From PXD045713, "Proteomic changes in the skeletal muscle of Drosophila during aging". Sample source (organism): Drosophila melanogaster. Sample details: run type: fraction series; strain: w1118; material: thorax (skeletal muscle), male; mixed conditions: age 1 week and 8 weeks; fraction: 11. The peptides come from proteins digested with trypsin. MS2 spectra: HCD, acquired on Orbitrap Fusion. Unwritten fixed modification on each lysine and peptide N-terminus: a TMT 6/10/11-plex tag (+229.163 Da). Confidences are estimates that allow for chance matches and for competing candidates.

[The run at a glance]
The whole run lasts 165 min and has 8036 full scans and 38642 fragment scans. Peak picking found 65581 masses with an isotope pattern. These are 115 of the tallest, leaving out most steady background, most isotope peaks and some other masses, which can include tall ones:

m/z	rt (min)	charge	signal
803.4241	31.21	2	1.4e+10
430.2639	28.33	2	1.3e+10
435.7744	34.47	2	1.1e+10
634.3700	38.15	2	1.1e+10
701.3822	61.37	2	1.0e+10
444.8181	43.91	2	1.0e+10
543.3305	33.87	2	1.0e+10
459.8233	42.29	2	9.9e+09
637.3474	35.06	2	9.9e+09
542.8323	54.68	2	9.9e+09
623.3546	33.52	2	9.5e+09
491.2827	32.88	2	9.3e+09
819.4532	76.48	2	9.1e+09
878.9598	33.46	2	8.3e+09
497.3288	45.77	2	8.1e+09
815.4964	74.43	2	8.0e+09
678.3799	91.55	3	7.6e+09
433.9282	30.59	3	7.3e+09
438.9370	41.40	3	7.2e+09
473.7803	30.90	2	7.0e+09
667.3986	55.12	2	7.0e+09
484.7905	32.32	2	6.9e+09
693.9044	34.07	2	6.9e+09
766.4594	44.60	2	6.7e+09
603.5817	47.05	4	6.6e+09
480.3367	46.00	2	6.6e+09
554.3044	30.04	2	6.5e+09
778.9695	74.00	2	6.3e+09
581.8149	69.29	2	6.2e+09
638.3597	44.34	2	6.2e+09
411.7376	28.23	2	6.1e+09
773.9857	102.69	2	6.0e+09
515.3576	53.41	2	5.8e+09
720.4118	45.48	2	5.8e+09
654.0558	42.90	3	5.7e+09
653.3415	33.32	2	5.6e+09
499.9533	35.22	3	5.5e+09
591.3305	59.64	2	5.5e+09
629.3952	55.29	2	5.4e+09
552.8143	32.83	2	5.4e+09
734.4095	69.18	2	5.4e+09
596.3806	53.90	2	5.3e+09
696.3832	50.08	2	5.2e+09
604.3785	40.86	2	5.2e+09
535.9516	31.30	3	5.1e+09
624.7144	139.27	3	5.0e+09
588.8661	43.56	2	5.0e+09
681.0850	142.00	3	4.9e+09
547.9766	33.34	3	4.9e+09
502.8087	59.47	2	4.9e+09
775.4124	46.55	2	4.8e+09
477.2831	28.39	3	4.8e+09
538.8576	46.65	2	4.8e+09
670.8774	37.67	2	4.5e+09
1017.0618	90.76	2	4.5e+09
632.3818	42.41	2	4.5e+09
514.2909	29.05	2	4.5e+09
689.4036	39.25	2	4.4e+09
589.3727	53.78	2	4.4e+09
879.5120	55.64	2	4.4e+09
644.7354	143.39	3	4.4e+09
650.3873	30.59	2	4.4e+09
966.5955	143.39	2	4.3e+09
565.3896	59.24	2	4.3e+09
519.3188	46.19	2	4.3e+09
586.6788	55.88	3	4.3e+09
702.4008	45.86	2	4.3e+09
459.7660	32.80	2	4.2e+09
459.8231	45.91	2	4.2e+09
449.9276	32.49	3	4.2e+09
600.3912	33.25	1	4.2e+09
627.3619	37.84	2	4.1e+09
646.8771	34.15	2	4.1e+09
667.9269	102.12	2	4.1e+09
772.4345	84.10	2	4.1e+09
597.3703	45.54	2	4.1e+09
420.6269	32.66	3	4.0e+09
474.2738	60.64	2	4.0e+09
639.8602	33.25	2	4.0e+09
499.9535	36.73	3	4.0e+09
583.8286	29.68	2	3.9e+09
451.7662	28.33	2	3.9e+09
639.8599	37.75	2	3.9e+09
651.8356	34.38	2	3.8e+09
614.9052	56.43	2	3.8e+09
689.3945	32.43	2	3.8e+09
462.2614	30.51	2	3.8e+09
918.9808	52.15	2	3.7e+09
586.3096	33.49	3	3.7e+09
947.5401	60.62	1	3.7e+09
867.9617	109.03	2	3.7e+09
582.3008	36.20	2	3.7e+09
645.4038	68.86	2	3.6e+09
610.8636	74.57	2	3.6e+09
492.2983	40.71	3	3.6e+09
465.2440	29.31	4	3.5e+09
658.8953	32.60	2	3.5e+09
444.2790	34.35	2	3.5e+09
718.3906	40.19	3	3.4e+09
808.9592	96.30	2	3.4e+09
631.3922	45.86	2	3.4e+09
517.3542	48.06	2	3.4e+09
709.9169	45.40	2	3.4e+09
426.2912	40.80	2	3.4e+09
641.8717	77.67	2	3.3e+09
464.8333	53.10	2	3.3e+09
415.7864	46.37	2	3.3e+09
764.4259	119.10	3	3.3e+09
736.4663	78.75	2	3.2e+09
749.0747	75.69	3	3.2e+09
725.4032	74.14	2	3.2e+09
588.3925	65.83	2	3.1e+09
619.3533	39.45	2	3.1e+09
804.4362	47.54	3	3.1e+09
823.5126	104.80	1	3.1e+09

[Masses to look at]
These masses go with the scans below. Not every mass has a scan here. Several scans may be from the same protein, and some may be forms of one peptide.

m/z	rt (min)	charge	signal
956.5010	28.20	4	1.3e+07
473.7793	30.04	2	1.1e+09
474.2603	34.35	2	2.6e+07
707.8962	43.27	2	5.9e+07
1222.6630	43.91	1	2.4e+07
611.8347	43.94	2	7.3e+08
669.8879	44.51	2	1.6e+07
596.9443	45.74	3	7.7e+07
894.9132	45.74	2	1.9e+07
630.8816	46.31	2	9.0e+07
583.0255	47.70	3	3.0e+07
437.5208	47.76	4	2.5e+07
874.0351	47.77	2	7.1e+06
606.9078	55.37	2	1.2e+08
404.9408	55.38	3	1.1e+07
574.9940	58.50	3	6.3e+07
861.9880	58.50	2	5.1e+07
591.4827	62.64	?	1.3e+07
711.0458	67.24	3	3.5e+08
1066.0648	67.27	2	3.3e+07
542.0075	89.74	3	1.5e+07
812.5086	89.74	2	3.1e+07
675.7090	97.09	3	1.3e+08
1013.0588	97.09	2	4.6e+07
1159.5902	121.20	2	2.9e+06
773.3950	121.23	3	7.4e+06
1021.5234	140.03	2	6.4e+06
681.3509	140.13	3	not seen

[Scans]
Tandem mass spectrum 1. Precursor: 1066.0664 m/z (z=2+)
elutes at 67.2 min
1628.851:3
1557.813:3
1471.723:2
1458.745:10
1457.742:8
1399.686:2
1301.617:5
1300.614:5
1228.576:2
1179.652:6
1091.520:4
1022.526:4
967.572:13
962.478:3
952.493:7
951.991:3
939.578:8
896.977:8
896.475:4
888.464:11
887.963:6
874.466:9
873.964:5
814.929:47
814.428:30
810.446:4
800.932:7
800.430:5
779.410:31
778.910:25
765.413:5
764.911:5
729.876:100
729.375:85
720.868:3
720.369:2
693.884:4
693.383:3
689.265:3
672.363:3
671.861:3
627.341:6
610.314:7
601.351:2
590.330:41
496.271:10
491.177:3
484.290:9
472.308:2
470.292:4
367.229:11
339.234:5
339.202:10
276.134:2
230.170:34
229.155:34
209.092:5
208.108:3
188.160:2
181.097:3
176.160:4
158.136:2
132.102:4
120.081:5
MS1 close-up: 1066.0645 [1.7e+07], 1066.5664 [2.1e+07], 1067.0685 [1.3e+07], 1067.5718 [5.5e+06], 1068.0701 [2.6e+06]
Interpretation: HENKPDYDVAFQPL, very strong
Protein: LD27185p (GstO2, Q7K206)
Fragment annotation: 132.10 y(1), 229.16 y(2), 367.23 b(1), 496.27 b(2), 610.31 b(3), 967.57 b(4), 1179.65 b(6), 671.86 b(7)^2+, 1457.74 b(8), 729.38 b(8)^2+, 778.91 b(9)^2+, 814.43 b(10)^2+, 887.96 b(11)^2+, 951.99 b(12)^2+, 339.20 y(3)-H2O, 720.37 b(8)-H2O^2+, 720.87 b(8)-NH3^2+, 339.23 a(1), 939.58 a(4), 491.18 internal-PDYD, 601.35 internal-ENK, 120.08 imm. F, 230.17 whole tag, 672.36 b(7)^2+ iso1, 729.88 b(8)^2+ iso1, 779.41 b(9)^2+ iso1, 814.93 b(10)^2+ iso1, 888.46 b(11)^2+ iso1, 1458.75 b(8) iso1

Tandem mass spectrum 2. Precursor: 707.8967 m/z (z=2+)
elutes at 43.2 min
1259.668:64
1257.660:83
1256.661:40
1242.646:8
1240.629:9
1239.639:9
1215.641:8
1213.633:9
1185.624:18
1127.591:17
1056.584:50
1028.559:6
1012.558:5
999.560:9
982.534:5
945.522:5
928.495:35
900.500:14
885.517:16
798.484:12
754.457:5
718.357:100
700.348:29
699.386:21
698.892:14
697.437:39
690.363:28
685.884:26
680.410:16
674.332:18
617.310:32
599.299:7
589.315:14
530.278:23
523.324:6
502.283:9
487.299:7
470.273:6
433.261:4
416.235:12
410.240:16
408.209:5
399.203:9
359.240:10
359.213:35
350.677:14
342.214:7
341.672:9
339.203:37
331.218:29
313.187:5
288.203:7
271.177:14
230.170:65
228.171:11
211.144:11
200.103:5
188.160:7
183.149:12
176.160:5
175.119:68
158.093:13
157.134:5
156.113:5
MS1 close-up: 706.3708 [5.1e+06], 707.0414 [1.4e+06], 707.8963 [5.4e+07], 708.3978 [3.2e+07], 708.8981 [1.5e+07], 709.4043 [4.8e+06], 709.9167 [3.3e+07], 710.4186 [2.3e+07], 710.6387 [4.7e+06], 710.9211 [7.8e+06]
Interpretation: EGNSTPLQALR, very strong
Protein: Coatomer subunit epsilon (epsilonCOP, Q9Y0Y5)
Fragment annotation: 175.12 y(1), 288.20 y(2), 359.24 y(3), 487.30 y(4), 697.44 y(6), 798.48 y(7), 885.52 y(8), 999.56 y(9), 1056.58 y(10), 359.21 b(1), 416.24 b(2), 530.28 b(3), 617.31 b(4), 718.36 b(5), 928.50 b(7), 1127.59 b(9), 158.09 y(1)-NH3, 271.18 y(2)-NH3, 342.21 y(3)-NH3, 470.27 y(4)-NH3, 680.41 y(6)-NH3, 982.53 y(9)-NH3, 599.30 b(4)-H2O, 700.35 b(5)-H2O, 331.22 a(1), 502.28 a(3), 589.32 a(4), 690.36 a(5), 900.50 a(7), 698.89 precursor-H2O^2+, 699.39 precursor-NH3^2+, 183.15 internal-PL-CO, 200.10 internal-QA, 211.14 internal-PL, 313.19 internal-LQA, 339.20 internal-PLQ, 410.24 internal-PLQA, 523.32 internal-PLQAL, 230.17 whole tag

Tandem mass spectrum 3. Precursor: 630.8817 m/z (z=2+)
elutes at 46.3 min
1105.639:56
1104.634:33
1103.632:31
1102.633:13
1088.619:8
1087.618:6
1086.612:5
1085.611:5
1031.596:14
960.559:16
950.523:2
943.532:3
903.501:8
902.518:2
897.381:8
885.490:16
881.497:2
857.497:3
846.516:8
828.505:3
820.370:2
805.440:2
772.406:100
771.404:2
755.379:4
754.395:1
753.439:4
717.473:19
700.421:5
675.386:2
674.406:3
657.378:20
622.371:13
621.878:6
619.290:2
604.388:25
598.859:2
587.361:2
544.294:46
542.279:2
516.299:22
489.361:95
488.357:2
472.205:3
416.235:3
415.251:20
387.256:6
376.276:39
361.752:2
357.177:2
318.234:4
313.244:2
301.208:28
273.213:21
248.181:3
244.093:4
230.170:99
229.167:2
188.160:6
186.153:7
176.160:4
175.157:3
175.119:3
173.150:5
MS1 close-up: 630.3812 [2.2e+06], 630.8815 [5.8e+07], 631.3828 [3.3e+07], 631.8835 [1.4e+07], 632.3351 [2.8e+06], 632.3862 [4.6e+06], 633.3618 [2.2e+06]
Interpretation: ANELDLK, very strong
Protein: alpha-glucosidase (Mal-A7, A1Z7F2)
Fragment annotation: 376.28 y(1), 489.36 y(2), 604.39 y(3), 717.47 y(4), 846.52 y(5), 960.56 y(6), 301.21 b(1), 415.25 b(2), 544.29 b(3), 657.38 b(4), 772.41 b(5), 885.49 b(6), 587.36 y(3)-NH3, 828.51 y(5)-H2O, 943.53 y(6)-NH3, 754.40 b(5)-H2O, 755.38 b(5)-NH3, 273.21 a(1), 387.26 a(2), 516.30 a(3), 857.50 a(6), 621.88 precursor-H2O^2+, 622.37 precursor-NH3^2+, 244.09 internal-NE, 357.18 internal-NEL, 472.21 internal-NELD, 230.17 whole tag

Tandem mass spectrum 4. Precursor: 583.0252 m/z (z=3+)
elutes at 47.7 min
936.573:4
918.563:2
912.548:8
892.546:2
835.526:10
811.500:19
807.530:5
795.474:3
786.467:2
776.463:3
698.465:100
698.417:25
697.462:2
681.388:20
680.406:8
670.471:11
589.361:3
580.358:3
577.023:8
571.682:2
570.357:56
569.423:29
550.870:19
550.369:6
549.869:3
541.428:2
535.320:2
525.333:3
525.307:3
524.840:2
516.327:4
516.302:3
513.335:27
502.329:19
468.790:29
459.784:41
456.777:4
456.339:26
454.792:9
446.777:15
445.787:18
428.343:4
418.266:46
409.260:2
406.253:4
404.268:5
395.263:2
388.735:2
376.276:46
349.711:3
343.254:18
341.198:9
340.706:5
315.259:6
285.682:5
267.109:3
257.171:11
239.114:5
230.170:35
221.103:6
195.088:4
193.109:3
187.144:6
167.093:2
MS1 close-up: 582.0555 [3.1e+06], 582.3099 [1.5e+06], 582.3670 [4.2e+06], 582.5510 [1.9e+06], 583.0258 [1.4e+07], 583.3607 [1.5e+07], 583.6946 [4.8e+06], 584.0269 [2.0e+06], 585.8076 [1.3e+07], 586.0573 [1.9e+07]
Interpretation: LILEHTLQGHK, very strong
Protein: Probable cytosolic iron-sulfur protein assembly protein Ciao1 (Ciao1, Q7K1Y4)
Fragment annotation: 376.28 y(1), 513.34 y(2), 257.17 y(2)^2+, 570.36 y(3), 285.68 y(3)^2+, 698.42 y(4), 349.71 y(4)^2+, 811.50 y(5), 406.25 y(5)^2+, 912.55 y(6), 456.78 y(6)^2+, 525.31 y(7)^2+, 343.25 b(1), 456.34 b(2), 569.42 b(3), 698.47 b(4), 835.53 b(5), 418.27 b(5)^2+, 936.57 b(6), 468.79 b(6)^2+, 525.33 b(7)^2+, 589.36 b(8)^2+, 680.41 y(4)-H2O, 681.39 y(4)-NH3, 341.20 y(4)-NH3^2+, 516.30 y(7)-H2O^2+, 409.26 b(5)-H2O^2+, 918.56 b(6)-H2O, 459.78 b(6)-H2O^2+, 516.33 b(7)-H2O^2+, 580.36 b(8)-H2O^2+, 315.26 a(1), 428.34 a(2), 541.43 a(3), 670.47 a(4), 807.53 a(5), 577.02 precursor-H2O^3+, 167.09 internal-GH-CO, 195.09 internal-GH, 221.10 internal-HT-H2O, 239.11 internal-HT, 267.11 internal-EH, 230.17 whole tag

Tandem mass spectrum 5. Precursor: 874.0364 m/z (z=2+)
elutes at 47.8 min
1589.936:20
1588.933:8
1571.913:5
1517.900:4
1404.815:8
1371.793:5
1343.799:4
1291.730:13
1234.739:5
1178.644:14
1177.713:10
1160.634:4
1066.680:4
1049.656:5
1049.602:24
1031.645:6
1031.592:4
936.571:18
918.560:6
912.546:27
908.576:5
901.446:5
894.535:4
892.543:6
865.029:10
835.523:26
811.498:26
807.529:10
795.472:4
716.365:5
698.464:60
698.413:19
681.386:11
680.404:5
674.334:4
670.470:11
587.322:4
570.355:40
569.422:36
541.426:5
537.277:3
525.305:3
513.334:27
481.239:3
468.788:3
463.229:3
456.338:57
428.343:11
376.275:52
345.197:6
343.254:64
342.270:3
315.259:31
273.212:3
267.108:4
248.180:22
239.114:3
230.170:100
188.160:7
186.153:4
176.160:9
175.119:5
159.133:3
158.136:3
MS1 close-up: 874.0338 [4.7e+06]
The same neutral mass as scan 4, in a different charge state and at about the same time. Shared peaks include scan 4's b(6)^2+, y(1), y(2), y(3), y(4), y(5), y(6) and y(7)^2+.
Interpretation: LILEHTLQGHK, very strong
Protein: Probable cytosolic iron-sulfur protein assembly protein Ciao1 (Ciao1, Q7K1Y4)
Fragment annotation: 376.28 y(1), 513.33 y(2), 570.36 y(3), 698.41 y(4), 811.50 y(5), 912.55 y(6), 1049.60 y(7), 525.31 y(7)^2+, 1178.64 y(8), 1291.73 y(9), 1404.82 y(10), 343.25 b(1), 456.34 b(2), 569.42 b(3), 698.46 b(4), 835.52 b(5), 936.57 b(6), 468.79 b(6)^2+, 1049.66 b(7), 1177.71 b(8), 1234.74 b(9), 1371.79 b(10), 680.40 y(4)-H2O, 681.39 y(4)-NH3, 894.54 y(6)-H2O, 1031.59 y(7)-H2O, 1160.63 y(8)-H2O, 918.56 b(6)-H2O, 1031.65 b(7)-H2O, 315.26 a(1), 428.34 a(2), 541.43 a(3), 670.47 a(4), 807.53 a(5), 908.58 a(6), 1343.80 a(10), 865.03 precursor-H2O^2+, 239.11 internal-HT, 267.11 internal-EH, 481.24 internal-LEHT, 230.17 whole tag

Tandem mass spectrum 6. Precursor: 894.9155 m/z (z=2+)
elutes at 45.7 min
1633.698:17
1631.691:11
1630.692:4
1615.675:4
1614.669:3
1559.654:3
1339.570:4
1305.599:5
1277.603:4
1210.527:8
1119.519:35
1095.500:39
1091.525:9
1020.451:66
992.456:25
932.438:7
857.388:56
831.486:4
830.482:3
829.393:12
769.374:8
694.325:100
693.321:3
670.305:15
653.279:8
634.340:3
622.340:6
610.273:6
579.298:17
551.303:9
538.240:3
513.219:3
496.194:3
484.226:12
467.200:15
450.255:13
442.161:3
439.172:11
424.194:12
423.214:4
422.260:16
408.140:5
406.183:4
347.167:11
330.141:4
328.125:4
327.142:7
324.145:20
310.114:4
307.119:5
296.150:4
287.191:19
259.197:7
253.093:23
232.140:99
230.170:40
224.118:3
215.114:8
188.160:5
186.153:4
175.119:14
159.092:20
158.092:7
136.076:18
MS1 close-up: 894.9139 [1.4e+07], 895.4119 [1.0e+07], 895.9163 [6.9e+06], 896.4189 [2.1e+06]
Interpretation: GYEDYYVWHDGR, very strong
Protein: alpha-glucosidase (Mal-A7, A1Z7F2)
Fragment annotation: 175.12 y(1), 232.14 y(2), 347.17 y(3), 484.23 y(4), 670.31 y(5), 769.37 y(6), 932.44 y(7), 1095.50 y(8), 1210.53 y(9), 1339.57 y(10), 287.19 b(1), 450.26 b(2), 579.30 b(3), 694.33 b(4), 857.39 b(5), 1020.45 b(6), 1119.52 b(7), 1305.60 b(8), 158.09 y(1)-NH3, 215.11 y(2)-NH3, 330.14 y(3)-NH3, 467.20 y(4)-NH3, 653.28 y(5)-NH3, 259.20 a(1), 422.26 a(2), 551.30 a(3), 829.39 a(5), 992.46 a(6), 1091.53 a(7), 1277.60 a(8), 253.09 internal-HD, 296.15 internal-WH-CO, 310.11 internal-HDG, 324.15 internal-WH, 408.14 internal-YED, 423.21 internal-VWH, 439.17 internal-WHD, 442.16 internal-DYY, 496.19 internal-WHDG, 538.24 internal-VWHD, 136.08 imm. Y, 159.09 imm. W, 230.17 whole tag

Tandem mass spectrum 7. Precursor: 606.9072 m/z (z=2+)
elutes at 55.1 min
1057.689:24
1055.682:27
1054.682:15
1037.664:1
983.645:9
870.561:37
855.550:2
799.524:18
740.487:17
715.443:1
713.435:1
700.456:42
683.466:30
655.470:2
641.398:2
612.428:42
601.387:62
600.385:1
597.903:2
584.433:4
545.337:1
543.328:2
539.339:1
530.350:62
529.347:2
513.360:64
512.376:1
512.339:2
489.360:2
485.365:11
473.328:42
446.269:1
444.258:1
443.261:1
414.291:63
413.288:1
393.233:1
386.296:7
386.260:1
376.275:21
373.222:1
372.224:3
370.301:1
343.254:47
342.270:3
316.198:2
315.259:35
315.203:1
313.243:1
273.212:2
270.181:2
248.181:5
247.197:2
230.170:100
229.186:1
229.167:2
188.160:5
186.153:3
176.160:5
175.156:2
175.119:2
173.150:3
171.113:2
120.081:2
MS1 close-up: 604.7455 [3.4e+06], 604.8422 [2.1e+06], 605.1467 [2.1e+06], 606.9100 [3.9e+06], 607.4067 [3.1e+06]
Interpretation: IAVVAGPK, very strong
Protein: Innexin inx2 (Inx2, Q9V427)
Fragment annotation: 376.28 y(1), 473.33 y(2), 530.35 y(3), 601.39 y(4), 700.46 y(5), 799.52 y(6), 870.56 y(7), 343.25 b(1), 414.29 b(2), 513.36 b(3), 612.43 b(4), 683.47 b(5), 740.49 b(6), 512.34 y(3)-H2O, 315.26 a(1), 386.30 a(2), 485.37 a(3), 584.43 a(4), 655.47 a(5), 597.90 precursor-H2O^2+, 171.11 internal-AV, 270.18 internal-AVV, 230.17 whole tag

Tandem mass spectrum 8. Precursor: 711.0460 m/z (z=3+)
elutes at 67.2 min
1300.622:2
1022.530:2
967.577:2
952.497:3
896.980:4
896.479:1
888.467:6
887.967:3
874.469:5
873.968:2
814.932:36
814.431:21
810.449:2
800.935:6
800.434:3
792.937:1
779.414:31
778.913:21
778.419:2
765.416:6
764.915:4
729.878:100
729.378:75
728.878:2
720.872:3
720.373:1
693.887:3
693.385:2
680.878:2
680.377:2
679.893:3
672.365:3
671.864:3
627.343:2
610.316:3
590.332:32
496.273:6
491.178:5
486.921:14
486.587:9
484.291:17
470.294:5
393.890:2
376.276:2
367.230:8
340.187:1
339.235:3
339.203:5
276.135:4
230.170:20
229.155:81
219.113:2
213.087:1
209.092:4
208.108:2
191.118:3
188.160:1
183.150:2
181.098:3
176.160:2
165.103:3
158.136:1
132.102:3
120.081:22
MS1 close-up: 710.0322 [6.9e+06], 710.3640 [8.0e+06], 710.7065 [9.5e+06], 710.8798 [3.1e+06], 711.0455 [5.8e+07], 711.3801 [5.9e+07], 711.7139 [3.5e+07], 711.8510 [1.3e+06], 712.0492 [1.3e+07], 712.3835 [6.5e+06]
Same neutral mass as scan 1, in a different charge state and at about the same time. Recurring here: scan 1's b(4), b(7)^2+, b(8)^2+, b(9)^2+, b(10)^2+, b(11)^2+, y(1) and y(2).
Interpretation: HENKPDYDVAFQPL, very strong
Protein: LD27185p (GstO2, Q7K206)
Fragment annotation: 132.10 y(1), 229.16 y(2), 367.23 b(1), 496.27 b(2), 610.32 b(3), 967.58 b(4), 484.29 b(4)^2+, 590.33 b(6)^2+, 671.86 b(7)^2+, 729.38 b(8)^2+, 778.91 b(9)^2+, 814.43 b(10)^2+, 887.97 b(11)^2+, 339.20 y(3)-H2O, 340.19 y(3)-NH3, 720.37 b(8)-H2O^2+, 339.24 a(1), 191.12 internal-AF-CO, 213.09 internal-PD, 219.11 internal-AF, 276.14 internal-FQ, 491.18 internal-PDYD, 120.08 imm. F, 230.17 whole tag, 672.37 b(7)^2+ iso1, 729.88 b(8)^2+ iso1, 779.41 b(9)^2+ iso1, 814.93 b(10)^2+ iso1

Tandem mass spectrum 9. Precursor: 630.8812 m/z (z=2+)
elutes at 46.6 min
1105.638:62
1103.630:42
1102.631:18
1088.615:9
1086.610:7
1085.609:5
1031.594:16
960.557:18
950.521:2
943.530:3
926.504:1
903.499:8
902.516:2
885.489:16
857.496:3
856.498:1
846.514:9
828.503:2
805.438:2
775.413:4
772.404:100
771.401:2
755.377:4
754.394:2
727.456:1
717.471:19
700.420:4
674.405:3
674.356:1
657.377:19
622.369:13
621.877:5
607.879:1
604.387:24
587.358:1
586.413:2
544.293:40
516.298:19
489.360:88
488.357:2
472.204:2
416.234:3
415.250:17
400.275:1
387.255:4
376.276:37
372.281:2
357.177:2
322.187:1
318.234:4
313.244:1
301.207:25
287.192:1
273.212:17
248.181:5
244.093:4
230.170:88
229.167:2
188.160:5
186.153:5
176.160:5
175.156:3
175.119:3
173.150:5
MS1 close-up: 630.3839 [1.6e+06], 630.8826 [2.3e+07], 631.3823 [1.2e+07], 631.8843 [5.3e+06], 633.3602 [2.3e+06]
Same precursor as scan 3 and at about the same time. Shared peaks include that scan's b(5), b(6), y(1), y(2), y(3), y(4), y(5) and y(6).
Interpretation: ANELDLK, very strong
Protein: alpha-glucosidase (Mal-A7, A1Z7F2)
Fragment annotation: 376.28 y(1), 489.36 y(2), 604.39 y(3), 717.47 y(4), 846.51 y(5), 960.56 y(6), 301.21 b(1), 415.25 b(2), 544.29 b(3), 657.38 b(4), 772.40 b(5), 885.49 b(6), 587.36 y(3)-NH3, 828.50 y(5)-H2O, 943.53 y(6)-NH3, 754.39 b(5)-H2O, 755.38 b(5)-NH3, 273.21 a(1), 387.26 a(2), 516.30 a(3), 857.50 a(6), 621.88 precursor-H2O^2+, 622.37 precursor-NH3^2+, 244.09 internal-NE, 357.18 internal-NEL, 472.20 internal-NELD, 230.17 whole tag

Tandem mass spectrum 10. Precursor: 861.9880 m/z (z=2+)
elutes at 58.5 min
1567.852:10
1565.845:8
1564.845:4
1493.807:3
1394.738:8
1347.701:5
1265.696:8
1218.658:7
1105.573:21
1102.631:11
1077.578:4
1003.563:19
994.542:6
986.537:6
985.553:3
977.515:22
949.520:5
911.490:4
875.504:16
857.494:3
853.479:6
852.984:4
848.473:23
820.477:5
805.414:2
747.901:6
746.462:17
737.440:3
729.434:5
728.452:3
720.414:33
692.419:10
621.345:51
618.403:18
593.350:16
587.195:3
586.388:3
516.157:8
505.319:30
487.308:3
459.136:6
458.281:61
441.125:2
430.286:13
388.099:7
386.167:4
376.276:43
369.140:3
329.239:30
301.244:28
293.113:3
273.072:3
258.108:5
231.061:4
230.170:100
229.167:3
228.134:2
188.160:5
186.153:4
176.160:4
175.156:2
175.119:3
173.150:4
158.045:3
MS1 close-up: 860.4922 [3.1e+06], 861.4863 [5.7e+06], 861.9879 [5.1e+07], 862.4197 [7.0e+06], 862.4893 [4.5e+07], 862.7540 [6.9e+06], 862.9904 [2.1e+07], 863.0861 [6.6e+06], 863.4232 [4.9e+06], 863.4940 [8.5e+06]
Interpretation: VEYVQEQIEK, very strong
Protein: Probable prefoldin subunit 5 (Pfdn5, Q9VCZ8)
Fragment annotation: 376.28 y(1), 505.32 y(2), 618.40 y(3), 746.46 y(4), 875.50 y(5), 1003.56 y(6), 1102.63 y(7), 1265.70 y(8), 1394.74 y(9), 329.24 b(1), 458.28 b(2), 621.35 b(3), 720.41 b(4), 848.47 b(5), 977.52 b(6), 1105.57 b(7), 1218.66 b(8), 1347.70 b(9), 487.31 y(2)-H2O, 728.45 y(4)-H2O, 729.43 y(4)-NH3, 857.49 y(5)-H2O, 985.55 y(6)-H2O, 986.54 y(6)-NH3, 301.24 a(1), 430.29 a(2), 593.35 a(3), 692.42 a(4), 820.48 a(5), 949.52 a(6), 1077.58 a(7), 852.98 precursor-H2O^2+, 853.48 precursor-NH3^2+, 228.13 internal-VQ, 258.11 internal-QE, 293.11 internal-EY, 386.17 internal-QEQ, 230.17 whole tag

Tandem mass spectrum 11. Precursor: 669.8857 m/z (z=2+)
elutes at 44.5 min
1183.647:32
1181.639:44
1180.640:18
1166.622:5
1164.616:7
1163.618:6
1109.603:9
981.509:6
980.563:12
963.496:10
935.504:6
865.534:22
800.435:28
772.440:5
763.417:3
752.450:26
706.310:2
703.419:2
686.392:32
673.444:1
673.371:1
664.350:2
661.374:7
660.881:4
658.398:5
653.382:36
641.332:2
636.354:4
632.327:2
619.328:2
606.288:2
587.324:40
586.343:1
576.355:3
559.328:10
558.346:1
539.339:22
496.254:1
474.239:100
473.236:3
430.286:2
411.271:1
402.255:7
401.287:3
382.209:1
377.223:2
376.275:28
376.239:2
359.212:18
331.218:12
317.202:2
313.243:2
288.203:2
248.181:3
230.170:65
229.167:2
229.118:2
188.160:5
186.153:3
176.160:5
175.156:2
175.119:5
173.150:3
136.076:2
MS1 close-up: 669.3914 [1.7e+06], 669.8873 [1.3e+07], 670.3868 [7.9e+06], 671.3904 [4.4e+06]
Interpretation: EDIVNYK, very strong
Protein: Signal peptide peptidase (spp, A7KX19)
Fragment annotation: 376.28 y(1), 539.34 y(2), 653.38 y(3), 752.45 y(4), 865.53 y(5), 980.56 y(6), 359.21 b(1), 474.24 b(2), 587.32 b(3), 686.39 b(4), 800.44 b(5), 963.50 b(6), 636.35 y(3)-NH3, 331.22 a(1), 559.33 a(3), 658.40 a(4), 772.44 a(5), 935.50 a(6), 660.88 precursor-H2O^2+, 661.37 precursor-NH3^2+, 229.12 internal-DI, 136.08 imm. Y, 230.17 whole tag

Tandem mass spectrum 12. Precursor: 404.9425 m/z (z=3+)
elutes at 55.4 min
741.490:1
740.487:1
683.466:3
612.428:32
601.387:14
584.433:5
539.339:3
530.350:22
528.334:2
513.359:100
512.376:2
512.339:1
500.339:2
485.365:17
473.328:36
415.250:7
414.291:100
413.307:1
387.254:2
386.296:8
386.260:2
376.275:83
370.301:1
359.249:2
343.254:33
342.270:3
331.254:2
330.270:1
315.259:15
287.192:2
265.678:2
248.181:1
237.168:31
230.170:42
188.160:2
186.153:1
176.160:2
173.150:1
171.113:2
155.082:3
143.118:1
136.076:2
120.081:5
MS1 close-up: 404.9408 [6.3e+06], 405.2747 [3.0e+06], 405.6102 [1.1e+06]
Same neutral mass as scan 7, in a different charge state and at about the same time. Recurring here: that scan's b(3), b(4), b(5), b(6), y(1), y(2), y(3) and y(4).
Interpretation: IAVVAGPK, very strong
Protein: Innexin inx2 (Inx2, Q9V427)
Fragment annotation: 376.28 y(1), 473.33 y(2), 237.17 y(2)^2+, 530.35 y(3), 265.68 y(3)^2+, 601.39 y(4), 343.25 b(1), 414.29 b(2), 513.36 b(3), 612.43 b(4), 683.47 b(5), 740.49 b(6), 359.25 y(1)-NH3, 512.34 y(3)-H2O, 315.26 a(1), 386.30 a(2), 485.37 a(3), 584.43 a(4), 143.12 internal-AV-CO, 155.08 internal-GP, 171.11 internal-AV, 230.17 whole tag

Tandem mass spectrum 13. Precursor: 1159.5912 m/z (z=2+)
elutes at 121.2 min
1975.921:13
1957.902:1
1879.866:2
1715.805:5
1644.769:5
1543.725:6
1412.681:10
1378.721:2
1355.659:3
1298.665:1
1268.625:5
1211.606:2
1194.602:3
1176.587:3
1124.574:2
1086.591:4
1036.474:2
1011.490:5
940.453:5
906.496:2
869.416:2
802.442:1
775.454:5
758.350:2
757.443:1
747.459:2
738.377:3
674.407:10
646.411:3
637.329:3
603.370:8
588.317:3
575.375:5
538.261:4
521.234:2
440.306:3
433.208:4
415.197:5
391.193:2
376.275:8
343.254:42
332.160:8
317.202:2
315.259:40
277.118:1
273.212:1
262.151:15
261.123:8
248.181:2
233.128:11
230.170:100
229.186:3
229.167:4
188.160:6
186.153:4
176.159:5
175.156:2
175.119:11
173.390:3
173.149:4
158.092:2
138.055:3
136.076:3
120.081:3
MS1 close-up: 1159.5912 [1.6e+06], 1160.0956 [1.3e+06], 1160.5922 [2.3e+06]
Interpretation: LPYATMGSGSLAAMTVFESR, very strong
Protein: Proteasome subunit beta (Prosbeta2, O17312)
Fragment annotation: 175.12 y(1), 262.15 y(2), 391.19 y(3), 538.26 y(4), 637.33 y(5), 738.38 y(6), 869.42 y(7), 940.45 y(8), 1011.49 y(9), 1124.57 y(10), 1211.61 y(11), 1268.63 y(12), 1355.66 y(13), 1412.68 y(14), 1543.73 y(15), 1644.77 y(16), 1715.81 y(17), 1975.92 y(19), 343.25 b(1), 440.31 b(2), 603.37 b(3), 674.41 b(4), 775.45 b(5), 906.50 b(6), 1194.60 b(10), 1378.72 b(12), 158.09 y(1)-NH3, 521.23 y(4)-NH3, 1957.90 y(19)-H2O, 757.44 b(5)-H2O, 1176.59 b(10)-H2O, 315.26 a(1), 575.38 a(3), 646.41 a(4), 747.46 a(5), 233.13 internal-PY-CO, 261.12 internal-PY, 277.12 internal-FE, 332.16 internal-PYA, 433.21 internal-PYAT, 120.08 imm. F, 136.08 imm. Y, 230.17 whole tag

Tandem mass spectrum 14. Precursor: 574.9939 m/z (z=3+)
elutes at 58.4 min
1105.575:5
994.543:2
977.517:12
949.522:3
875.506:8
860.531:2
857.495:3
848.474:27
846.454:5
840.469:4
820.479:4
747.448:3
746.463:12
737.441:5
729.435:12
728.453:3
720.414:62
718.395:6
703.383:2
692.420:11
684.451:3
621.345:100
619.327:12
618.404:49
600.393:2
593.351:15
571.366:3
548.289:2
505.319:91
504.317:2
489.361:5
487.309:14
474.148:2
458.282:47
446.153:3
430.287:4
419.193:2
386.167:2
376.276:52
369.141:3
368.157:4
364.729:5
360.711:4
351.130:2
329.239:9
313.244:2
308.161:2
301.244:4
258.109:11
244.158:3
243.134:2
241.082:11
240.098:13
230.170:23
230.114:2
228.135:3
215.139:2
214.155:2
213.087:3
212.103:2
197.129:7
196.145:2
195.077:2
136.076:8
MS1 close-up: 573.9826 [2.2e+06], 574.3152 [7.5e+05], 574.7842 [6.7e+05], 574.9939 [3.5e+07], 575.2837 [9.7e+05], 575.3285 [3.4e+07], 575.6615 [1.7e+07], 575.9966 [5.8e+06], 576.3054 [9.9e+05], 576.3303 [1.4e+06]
The same neutral mass as scan 10, in a different charge state and at about the same time. Shared peaks include that scan's b(5), b(6), b(7), y(1), y(2), y(3), y(4) and y(5).
Interpretation: VEYVQEQIEK, very strong
Protein: Probable prefoldin subunit 5 (Pfdn5, Q9VCZ8)
Fragment annotation: 376.28 y(1), 505.32 y(2), 618.40 y(3), 746.46 y(4), 875.51 y(5), 329.24 b(1), 458.28 b(2), 621.35 b(3), 720.41 b(4), 848.47 b(5), 977.52 b(6), 1105.58 b(7), 487.31 y(2)-H2O, 244.16 y(2)-H2O^2+, 600.39 y(3)-H2O, 728.45 y(4)-H2O, 729.44 y(4)-NH3, 364.73 y(4)-H2O^2+, 857.50 y(5)-H2O, 301.24 a(1), 430.29 a(2), 593.35 a(3), 692.42 a(4), 820.48 a(5), 949.52 a(6), 215.14 internal-IE-CO, 228.14 internal-VQ, 230.11 internal-QE-CO, 240.10 internal-QE-H2O, 243.13 internal-IE, 258.11 internal-QE, 368.16 internal-QEQ-H2O, 386.17 internal-QEQ, 136.08 imm. Y, 230.17 whole tag

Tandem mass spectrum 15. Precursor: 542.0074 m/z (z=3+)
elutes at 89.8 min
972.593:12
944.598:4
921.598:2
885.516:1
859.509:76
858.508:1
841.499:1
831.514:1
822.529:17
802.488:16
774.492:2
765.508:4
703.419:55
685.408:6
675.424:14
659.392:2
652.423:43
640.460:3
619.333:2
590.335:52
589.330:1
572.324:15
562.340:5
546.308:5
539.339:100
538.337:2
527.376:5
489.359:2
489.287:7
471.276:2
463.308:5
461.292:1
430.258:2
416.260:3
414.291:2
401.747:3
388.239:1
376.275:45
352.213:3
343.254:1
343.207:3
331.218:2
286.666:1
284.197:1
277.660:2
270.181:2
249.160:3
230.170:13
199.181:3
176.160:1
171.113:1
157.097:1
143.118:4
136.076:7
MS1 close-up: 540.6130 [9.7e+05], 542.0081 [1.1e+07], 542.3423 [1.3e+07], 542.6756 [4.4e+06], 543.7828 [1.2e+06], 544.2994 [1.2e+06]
Interpretation: TGTTIVGIIYK, very strong
Protein: Proteasome subunit beta (Prosbeta2, O17312)
Fragment annotation: 376.28 y(1), 539.34 y(2), 652.42 y(3), 765.51 y(4), 822.53 y(5), 921.60 y(6), 331.22 b(1), 388.24 b(2), 489.29 b(3), 590.34 b(4), 703.42 b(5), 802.49 b(6), 859.51 b(7), 972.59 b(8), 471.28 b(3)-H2O, 572.32 b(4)-H2O, 685.41 b(5)-H2O, 841.50 b(7)-H2O, 461.29 a(3), 562.34 a(4), 675.42 a(5), 774.49 a(6), 831.51 a(7), 944.60 a(8), 143.12 internal-GI-CO, 157.10 internal-VG, 171.11 internal-GI, 270.18 internal-IVG, 284.20 internal-GII, 136.08 imm. Y, 230.17 whole tag

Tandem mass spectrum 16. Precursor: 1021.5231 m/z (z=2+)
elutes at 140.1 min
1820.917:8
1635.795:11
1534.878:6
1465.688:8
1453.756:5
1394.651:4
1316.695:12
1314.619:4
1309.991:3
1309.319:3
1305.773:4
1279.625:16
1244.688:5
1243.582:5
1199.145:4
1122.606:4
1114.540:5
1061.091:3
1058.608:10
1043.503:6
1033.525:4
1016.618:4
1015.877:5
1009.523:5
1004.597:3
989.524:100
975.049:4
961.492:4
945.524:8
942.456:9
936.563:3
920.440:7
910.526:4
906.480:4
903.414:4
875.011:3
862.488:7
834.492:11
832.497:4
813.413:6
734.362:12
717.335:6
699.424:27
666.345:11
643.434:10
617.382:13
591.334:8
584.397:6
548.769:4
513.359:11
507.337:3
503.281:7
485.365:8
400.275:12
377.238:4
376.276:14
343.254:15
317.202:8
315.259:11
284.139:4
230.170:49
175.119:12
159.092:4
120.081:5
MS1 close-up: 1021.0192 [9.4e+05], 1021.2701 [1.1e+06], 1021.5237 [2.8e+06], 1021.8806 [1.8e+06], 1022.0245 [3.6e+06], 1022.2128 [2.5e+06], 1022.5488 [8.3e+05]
Interpretation: IGIADYM(+15.99)IWPWFER, very strong
Protein: LD27185p (GstO2, Q7K206)
Fragment annotation: 175.12 y(1), 734.36 y(5), 920.44 y(6), 1033.53 y(7), 343.25 b(1), 400.28 b(2), 513.36 b(3), 584.40 b(4), 699.42 b(5), 862.49 b(6), 1009.52 b(7), 1122.61 b(8), 717.34 y(5)-NH3, 903.41 y(6)-NH3, 1279.63 y(9)-CH4SO, 1394.65 y(10)-CH4SO, 1465.69 y(11)-CH4SO, 1635.80 y(13)-CH4SO, 945.52 b(7)-CH4SO, 1058.61 b(8)-CH4SO, 1244.69 b(9)-CH4SO, 315.26 a(1), 485.37 a(3), 834.49 a(6), 989.52 precursor-CH4SO^2+, 120.08 imm. F, 159.09 imm. W, 230.17 whole tag

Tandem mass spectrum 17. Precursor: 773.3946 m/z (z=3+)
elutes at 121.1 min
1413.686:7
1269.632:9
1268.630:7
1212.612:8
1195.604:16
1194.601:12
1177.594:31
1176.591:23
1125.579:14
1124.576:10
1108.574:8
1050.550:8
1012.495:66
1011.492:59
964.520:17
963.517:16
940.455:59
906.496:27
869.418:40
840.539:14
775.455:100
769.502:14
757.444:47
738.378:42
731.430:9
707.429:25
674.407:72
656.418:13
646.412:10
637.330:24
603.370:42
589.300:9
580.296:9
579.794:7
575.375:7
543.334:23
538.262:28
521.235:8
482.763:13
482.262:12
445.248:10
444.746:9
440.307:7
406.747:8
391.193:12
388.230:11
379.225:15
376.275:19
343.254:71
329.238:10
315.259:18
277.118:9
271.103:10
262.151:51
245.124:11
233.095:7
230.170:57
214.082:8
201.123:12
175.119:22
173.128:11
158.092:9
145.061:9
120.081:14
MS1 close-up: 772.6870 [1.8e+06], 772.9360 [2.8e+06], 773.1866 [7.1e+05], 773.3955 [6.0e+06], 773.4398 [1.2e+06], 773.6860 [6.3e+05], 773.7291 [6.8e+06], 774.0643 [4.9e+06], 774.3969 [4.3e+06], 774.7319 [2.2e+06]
The same neutral mass as scan 13, at another charge and at about the same time. Recurring here: that scan's y(4), y(5), y(6), y(7), y(8), y(9), y(10) and y(12).
Interpretation: LPYATMGSGSLAAMTVFESR, very strong
Protein: Proteasome subunit beta (Prosbeta2, O17312)
Fragment annotation: 175.12 y(1), 262.15 y(2), 391.19 y(3), 538.26 y(4), 637.33 y(5), 738.38 y(6), 869.42 y(7), 940.46 y(8), 1011.49 y(9), 1124.58 y(10), 1268.63 y(12), 343.25 b(1), 440.31 b(2), 603.37 b(3), 674.41 b(4), 775.46 b(5), 906.50 b(6), 963.52 b(7), 1050.55 b(8), 1194.60 b(10), 158.09 y(1)-NH3, 245.12 y(2)-NH3, 521.24 y(4)-NH3, 757.44 b(5)-H2O, 1176.59 b(10)-H2O, 315.26 a(1), 575.38 a(3), 646.41 a(4), 145.06 internal-GS, 173.13 internal-SL-CO, 201.12 internal-SL, 233.10 internal-TM, 277.12 internal-FE, 120.08 imm. F, 230.17 whole tag, 964.52 b(7) iso1, 1012.50 y(9) iso1, 1125.58 y(10) iso1, 1177.59 b(10)-H2O iso1, 1195.60 b(10) iso1, 1269.63 y(12) iso1

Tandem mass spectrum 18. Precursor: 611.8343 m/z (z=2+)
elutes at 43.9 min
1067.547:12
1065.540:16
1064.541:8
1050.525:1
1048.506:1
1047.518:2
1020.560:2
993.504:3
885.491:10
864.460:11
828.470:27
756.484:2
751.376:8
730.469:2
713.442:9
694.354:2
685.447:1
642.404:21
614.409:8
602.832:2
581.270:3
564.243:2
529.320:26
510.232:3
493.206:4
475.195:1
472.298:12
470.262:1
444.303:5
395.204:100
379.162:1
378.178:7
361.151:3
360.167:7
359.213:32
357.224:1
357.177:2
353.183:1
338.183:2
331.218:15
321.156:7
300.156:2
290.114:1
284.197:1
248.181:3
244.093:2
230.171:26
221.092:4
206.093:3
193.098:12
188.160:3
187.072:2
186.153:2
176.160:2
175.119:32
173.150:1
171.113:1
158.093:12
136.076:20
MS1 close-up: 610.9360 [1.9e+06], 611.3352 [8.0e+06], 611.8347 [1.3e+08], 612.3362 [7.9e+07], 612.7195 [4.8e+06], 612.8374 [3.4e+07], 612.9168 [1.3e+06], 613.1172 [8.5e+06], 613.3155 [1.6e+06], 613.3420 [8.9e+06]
Interpretation: ELGLADGYR, very strong
Protein: Histidine triad nucleotide binding protein 1, isoform A (HINT1, Q8STA5)
Fragment annotation: 175.12 y(1), 338.18 y(2), 395.20 y(3), 510.23 y(4), 581.27 y(5), 694.35 y(6), 751.38 y(7), 864.46 y(8), 359.21 b(1), 472.30 b(2), 529.32 b(3), 642.40 b(4), 713.44 b(5), 828.47 b(6), 885.49 b(7), 158.09 y(1)-NH3, 321.16 y(2)-NH3, 378.18 y(3)-NH3, 493.21 y(4)-NH3, 564.24 y(5)-NH3, 331.22 a(1), 444.30 a(2), 614.41 a(4), 685.45 a(5), 602.83 precursor-H2O^2+, 171.11 internal-LG, 187.07 internal-AD, 193.10 internal-GY-CO, 221.09 internal-GY, 244.09 internal-ADG, 284.20 internal-LGL, 300.16 internal-LAD, 357.18 internal-GLAD, 136.08 imm. Y, 230.17 whole tag

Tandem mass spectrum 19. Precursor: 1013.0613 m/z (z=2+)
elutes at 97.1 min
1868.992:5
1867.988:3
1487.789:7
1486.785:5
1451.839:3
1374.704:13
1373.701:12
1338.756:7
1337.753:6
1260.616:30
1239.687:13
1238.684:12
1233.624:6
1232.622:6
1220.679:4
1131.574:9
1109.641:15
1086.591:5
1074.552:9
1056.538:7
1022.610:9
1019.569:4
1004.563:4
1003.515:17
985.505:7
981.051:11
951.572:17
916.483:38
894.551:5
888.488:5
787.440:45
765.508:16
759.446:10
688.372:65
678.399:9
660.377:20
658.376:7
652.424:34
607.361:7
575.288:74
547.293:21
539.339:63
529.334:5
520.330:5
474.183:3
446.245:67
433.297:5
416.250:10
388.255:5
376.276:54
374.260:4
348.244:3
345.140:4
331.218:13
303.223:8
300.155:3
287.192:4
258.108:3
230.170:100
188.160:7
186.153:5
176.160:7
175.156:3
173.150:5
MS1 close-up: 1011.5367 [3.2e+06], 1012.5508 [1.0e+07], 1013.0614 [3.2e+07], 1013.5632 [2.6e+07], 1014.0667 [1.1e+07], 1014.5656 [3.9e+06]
Interpretation: TDELVESAGEIIYK, very strong
Protein: Proteasome subunit alpha type-3 (Prosalpha7, Q9V5C6)
Fragment annotation: 376.28 y(1), 539.34 y(2), 652.42 y(3), 765.51 y(4), 894.55 y(5), 951.57 y(6), 1022.61 y(7), 1109.64 y(8), 1238.68 y(9), 1337.75 y(10), 331.22 b(1), 446.25 b(2), 575.29 b(3), 688.37 b(4), 787.44 b(5), 916.48 b(6), 1003.52 b(7), 1074.55 b(8), 1131.57 b(9), 1260.62 b(10), 1373.70 b(11), 1486.79 b(12), 1220.68 y(9)-H2O, 660.38 y(10)-H2O^2+, 985.51 b(7)-H2O, 1056.54 b(8)-H2O, 303.22 a(1), 547.29 a(3), 759.45 a(5), 888.49 a(6), 1232.62 a(10), 258.11 internal-AGE, 300.16 internal-GEI, 345.14 internal-ESAG, 230.17 whole tag, 1233.62 a(10) iso1, 1239.69 y(9) iso1, 1338.76 y(10) iso1, 1374.70 b(11) iso1, 1487.79 b(12) iso1
Probable second peptide in the scan: WLEM(+15.99)SINNIASSGK, charge 2, m/z 1012.55; its peaks: 433.30 y(2), 520.33 y(3), 529.33 b(2), 607.36 y(4), 658.38 b(3), 678.40 y(5), 1019.57 y(8)

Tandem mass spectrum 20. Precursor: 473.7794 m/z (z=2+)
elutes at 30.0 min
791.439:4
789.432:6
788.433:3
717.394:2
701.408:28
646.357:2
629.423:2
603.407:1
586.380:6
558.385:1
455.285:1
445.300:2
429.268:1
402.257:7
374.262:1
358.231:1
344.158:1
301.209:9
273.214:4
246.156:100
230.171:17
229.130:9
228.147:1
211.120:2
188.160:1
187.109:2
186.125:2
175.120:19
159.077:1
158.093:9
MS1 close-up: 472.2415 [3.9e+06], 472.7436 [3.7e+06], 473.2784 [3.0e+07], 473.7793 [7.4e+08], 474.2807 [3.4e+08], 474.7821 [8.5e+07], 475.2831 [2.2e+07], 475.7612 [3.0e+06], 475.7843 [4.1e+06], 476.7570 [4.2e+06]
Interpretation: ATALDAR, weak or ATAIDAR, very weak
Protein: LD27185p (GstO2, Q7K206)
Fragment annotation (top candidate): 175.12 y(1), 246.16 y(2), 646.36 y(6), 301.21 b(1), 402.26 b(2), 586.38 b(4), 701.41 b(5), 158.09 y(1)-NH3, 228.15 y(2)-H2O, 229.13 y(2)-NH3, 344.16 y(3)-NH3, 455.29 b(3)-H2O, 273.21 a(1), 374.26 a(2), 445.30 a(3), 558.39 a(4), 230.17 whole tag

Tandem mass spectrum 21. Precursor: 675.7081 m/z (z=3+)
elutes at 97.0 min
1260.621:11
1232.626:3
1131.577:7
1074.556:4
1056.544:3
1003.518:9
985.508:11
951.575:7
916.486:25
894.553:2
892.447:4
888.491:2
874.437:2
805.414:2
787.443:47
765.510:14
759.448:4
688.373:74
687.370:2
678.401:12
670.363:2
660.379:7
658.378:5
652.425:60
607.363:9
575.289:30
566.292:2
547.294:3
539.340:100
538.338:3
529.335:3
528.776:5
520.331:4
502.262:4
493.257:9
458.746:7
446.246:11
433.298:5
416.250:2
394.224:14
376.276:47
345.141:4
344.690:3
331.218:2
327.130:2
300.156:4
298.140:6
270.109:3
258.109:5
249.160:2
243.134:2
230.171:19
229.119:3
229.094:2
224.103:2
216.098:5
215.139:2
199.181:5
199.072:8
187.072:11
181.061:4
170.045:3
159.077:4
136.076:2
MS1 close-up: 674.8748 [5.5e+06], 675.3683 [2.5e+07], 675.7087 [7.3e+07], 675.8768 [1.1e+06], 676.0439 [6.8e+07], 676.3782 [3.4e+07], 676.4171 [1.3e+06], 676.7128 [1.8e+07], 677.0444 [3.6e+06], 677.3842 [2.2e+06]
The same neutral mass as scan 19, at another charge and at about the same time. The peaks in common include that scan's b(9), b(10), y(1), y(2), y(3), y(4), y(5) and y(6).
Interpretation: TDELVESAGEIIYK, very strong
Protein: Proteasome subunit alpha type-3 (Prosalpha7, Q9V5C6)
Fragment annotation: 376.28 y(1), 539.34 y(2), 652.43 y(3), 765.51 y(4), 894.55 y(5), 951.58 y(6), 331.22 b(1), 446.25 b(2), 575.29 b(3), 688.37 b(4), 787.44 b(5), 916.49 b(6), 1003.52 b(7), 1074.56 b(8), 1131.58 b(9), 1260.62 b(10), 660.38 y(10)-H2O^2+, 670.36 b(4)-H2O, 985.51 b(7)-H2O, 1056.54 b(8)-H2O, 547.29 a(3), 759.45 a(5), 888.49 a(6), 1232.63 a(10), 159.08 internal-SA, 187.07 internal-GE, 215.14 internal-EL-CO, 216.10 internal-SAG, 229.12 internal-VE, 243.13 internal-EL, 258.11 internal-AGE, 300.16 internal-GEI, 345.14 internal-ESAG, 136.08 imm. Y, 230.17 whole tag
Probable second peptide in the scan: WLEM(+15.99)SINNIASSGK, charge 3, m/z 675.37; its peaks: 433.30 y(2), 520.33 y(3), 529.34 b(2), 607.36 y(4), 658.38 b(3), 678.40 y(5), 805.41 b(4), 892.45 b(5)

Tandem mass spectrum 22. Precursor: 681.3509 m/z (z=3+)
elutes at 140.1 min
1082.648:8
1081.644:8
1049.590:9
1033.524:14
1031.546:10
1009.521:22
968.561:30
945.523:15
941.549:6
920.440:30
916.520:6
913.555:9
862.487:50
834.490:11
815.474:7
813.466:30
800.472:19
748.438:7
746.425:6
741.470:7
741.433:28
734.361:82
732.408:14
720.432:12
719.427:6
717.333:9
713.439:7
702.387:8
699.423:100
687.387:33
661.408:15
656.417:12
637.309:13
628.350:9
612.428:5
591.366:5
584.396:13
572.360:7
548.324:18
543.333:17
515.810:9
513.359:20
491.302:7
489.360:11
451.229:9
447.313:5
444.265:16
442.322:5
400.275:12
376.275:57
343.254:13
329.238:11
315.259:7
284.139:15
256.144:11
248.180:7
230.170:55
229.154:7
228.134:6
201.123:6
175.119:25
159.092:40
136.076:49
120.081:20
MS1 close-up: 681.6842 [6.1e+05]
The same neutral mass as scan 16, in a different charge state and at about the same time. The peaks in common include that scan's b(4), b(5), b(6), b(7), y(1), y(5), y(6) and y(7).
Interpretation: IGIADYM(+15.99)IWPWFER, very strong
Protein: LD27185p (GstO2, Q7K206)
Fragment annotation: 175.12 y(1), 451.23 y(3), 637.31 y(4), 734.36 y(5), 920.44 y(6), 1033.52 y(7), 343.25 b(1), 400.28 b(2), 513.36 b(3), 584.40 b(4), 699.42 b(5), 862.49 b(6), 1009.52 b(7), 717.33 y(5)-NH3, 945.52 b(7)-CH4SO, 315.26 a(1), 834.49 a(6), 256.14 internal-WP-CO, 284.14 internal-WP, 120.08 imm. F, 136.08 imm. Y, 159.09 imm. W, 230.17 whole tag

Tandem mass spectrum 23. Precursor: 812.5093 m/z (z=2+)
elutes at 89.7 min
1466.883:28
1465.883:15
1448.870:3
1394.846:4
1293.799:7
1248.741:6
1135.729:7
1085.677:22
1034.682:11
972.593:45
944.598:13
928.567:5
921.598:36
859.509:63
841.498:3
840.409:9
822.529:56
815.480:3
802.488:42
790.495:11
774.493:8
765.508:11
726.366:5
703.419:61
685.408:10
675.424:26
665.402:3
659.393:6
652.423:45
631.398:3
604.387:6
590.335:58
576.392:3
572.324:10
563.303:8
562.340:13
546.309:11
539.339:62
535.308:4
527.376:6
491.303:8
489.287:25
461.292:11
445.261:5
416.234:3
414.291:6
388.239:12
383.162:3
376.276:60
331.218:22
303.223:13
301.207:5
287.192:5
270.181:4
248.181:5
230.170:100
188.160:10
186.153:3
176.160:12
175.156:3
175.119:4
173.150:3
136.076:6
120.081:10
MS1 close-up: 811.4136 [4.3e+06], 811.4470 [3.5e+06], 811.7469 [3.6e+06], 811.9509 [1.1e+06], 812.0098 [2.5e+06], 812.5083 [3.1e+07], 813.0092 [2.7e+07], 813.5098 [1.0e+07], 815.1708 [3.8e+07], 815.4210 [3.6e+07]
Same neutral mass as scan 15, in a different charge state and at about the same time. Shared peaks include that scan's b(7), b(8), y(1), y(2), y(3), y(4), y(5) and y(6).
Interpretation: TGTTIVGIIYK, very strong
Protein: Proteasome subunit beta (Prosbeta2, O17312)
Fragment annotation: 376.28 y(1), 539.34 y(2), 652.42 y(3), 765.51 y(4), 822.53 y(5), 921.60 y(6), 1034.68 y(7), 1135.73 y(8), 1293.80 y(10), 331.22 b(1), 388.24 b(2), 489.29 b(3), 590.34 b(4), 703.42 b(5), 802.49 b(6), 859.51 b(7), 972.59 b(8), 1085.68 b(9), 1248.74 b(10), 572.32 b(4)-H2O, 685.41 b(5)-H2O, 841.50 b(7)-H2O, 303.22 a(1), 461.29 a(3), 562.34 a(4), 675.42 a(5), 774.49 a(6), 944.60 a(8), 270.18 internal-IVG, 136.08 imm. Y, 230.17 whole tag

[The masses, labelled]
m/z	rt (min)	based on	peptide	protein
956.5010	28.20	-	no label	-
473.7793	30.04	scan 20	ATALDAR (I or L uncertain)	GstO2
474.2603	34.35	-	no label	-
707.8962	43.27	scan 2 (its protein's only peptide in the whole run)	EGNSTPLQALR	epsilonCOP (rests on one peptide)
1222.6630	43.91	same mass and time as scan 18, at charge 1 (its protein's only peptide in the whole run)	ELGLADGYR	HINT1 (rests on one peptide)
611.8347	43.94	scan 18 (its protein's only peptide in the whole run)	ELGLADGYR	HINT1 (rests on one peptide)
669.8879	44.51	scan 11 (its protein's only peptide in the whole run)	EDIVNYK	spp (rests on one peptide)
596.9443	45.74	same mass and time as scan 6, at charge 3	GYEDYYVWHDGR	Mal-A7
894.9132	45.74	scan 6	GYEDYYVWHDGR	Mal-A7
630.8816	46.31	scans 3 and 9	ANELDLK	Mal-A7
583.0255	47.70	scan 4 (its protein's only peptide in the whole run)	LILEHTLQGHK	Ciao1 (rests on one peptide)
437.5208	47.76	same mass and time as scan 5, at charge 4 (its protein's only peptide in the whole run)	LILEHTLQGHK	Ciao1 (rests on one peptide)
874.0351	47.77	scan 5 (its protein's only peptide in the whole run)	LILEHTLQGHK	Ciao1 (rests on one peptide)
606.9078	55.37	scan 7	IAVVAGPK	Inx2
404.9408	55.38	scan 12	IAVVAGPK	Inx2
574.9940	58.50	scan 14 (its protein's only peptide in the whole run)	VEYVQEQIEK	Pfdn5 (rests on one peptide)
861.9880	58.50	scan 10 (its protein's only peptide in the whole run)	VEYVQEQIEK	Pfdn5 (rests on one peptide)
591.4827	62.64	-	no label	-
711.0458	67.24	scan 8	HENKPDYDVAFQPL	GstO2
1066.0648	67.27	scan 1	HENKPDYDVAFQPL	GstO2
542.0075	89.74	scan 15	TGTTIVGIIYK	Prosbeta2
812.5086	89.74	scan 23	TGTTIVGIIYK	Prosbeta2
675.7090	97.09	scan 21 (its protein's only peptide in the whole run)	TDELVESAGEIIYK	Prosalpha7 (rests on one peptide)
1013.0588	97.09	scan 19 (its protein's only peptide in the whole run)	TDELVESAGEIIYK	Prosalpha7 (rests on one peptide)
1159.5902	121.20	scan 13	LPYATMGSGSLAAMTVFESR	Prosbeta2
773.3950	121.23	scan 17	LPYATMGSGSLAAMTVFESR	Prosbeta2
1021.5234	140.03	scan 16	IGIADYM(+15.99)IWPWFER	GstO2
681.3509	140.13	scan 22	IGIADYM(+15.99)IWPWFER	GstO2

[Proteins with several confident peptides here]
- Scans 1, 8, 16, 20 and 22: 3 peptides of LD27185p (GstO2, Q7K206). These scans cover residues 188-201, 238-244 and 254-267 of its 267 residues.
- Scans 3, 6 and 9: 2 peptides of alpha-glucosidase (Mal-A7, A1Z7F2). These scans cover residues 121-127 and 153-164 of its 599 residues.
- Scans 13, 15, 17 and 23: 2 peptides of Proteasome subunit beta (Prosbeta2, O17312). These scans cover residues 38-48 and 161-180 of its 272 residues.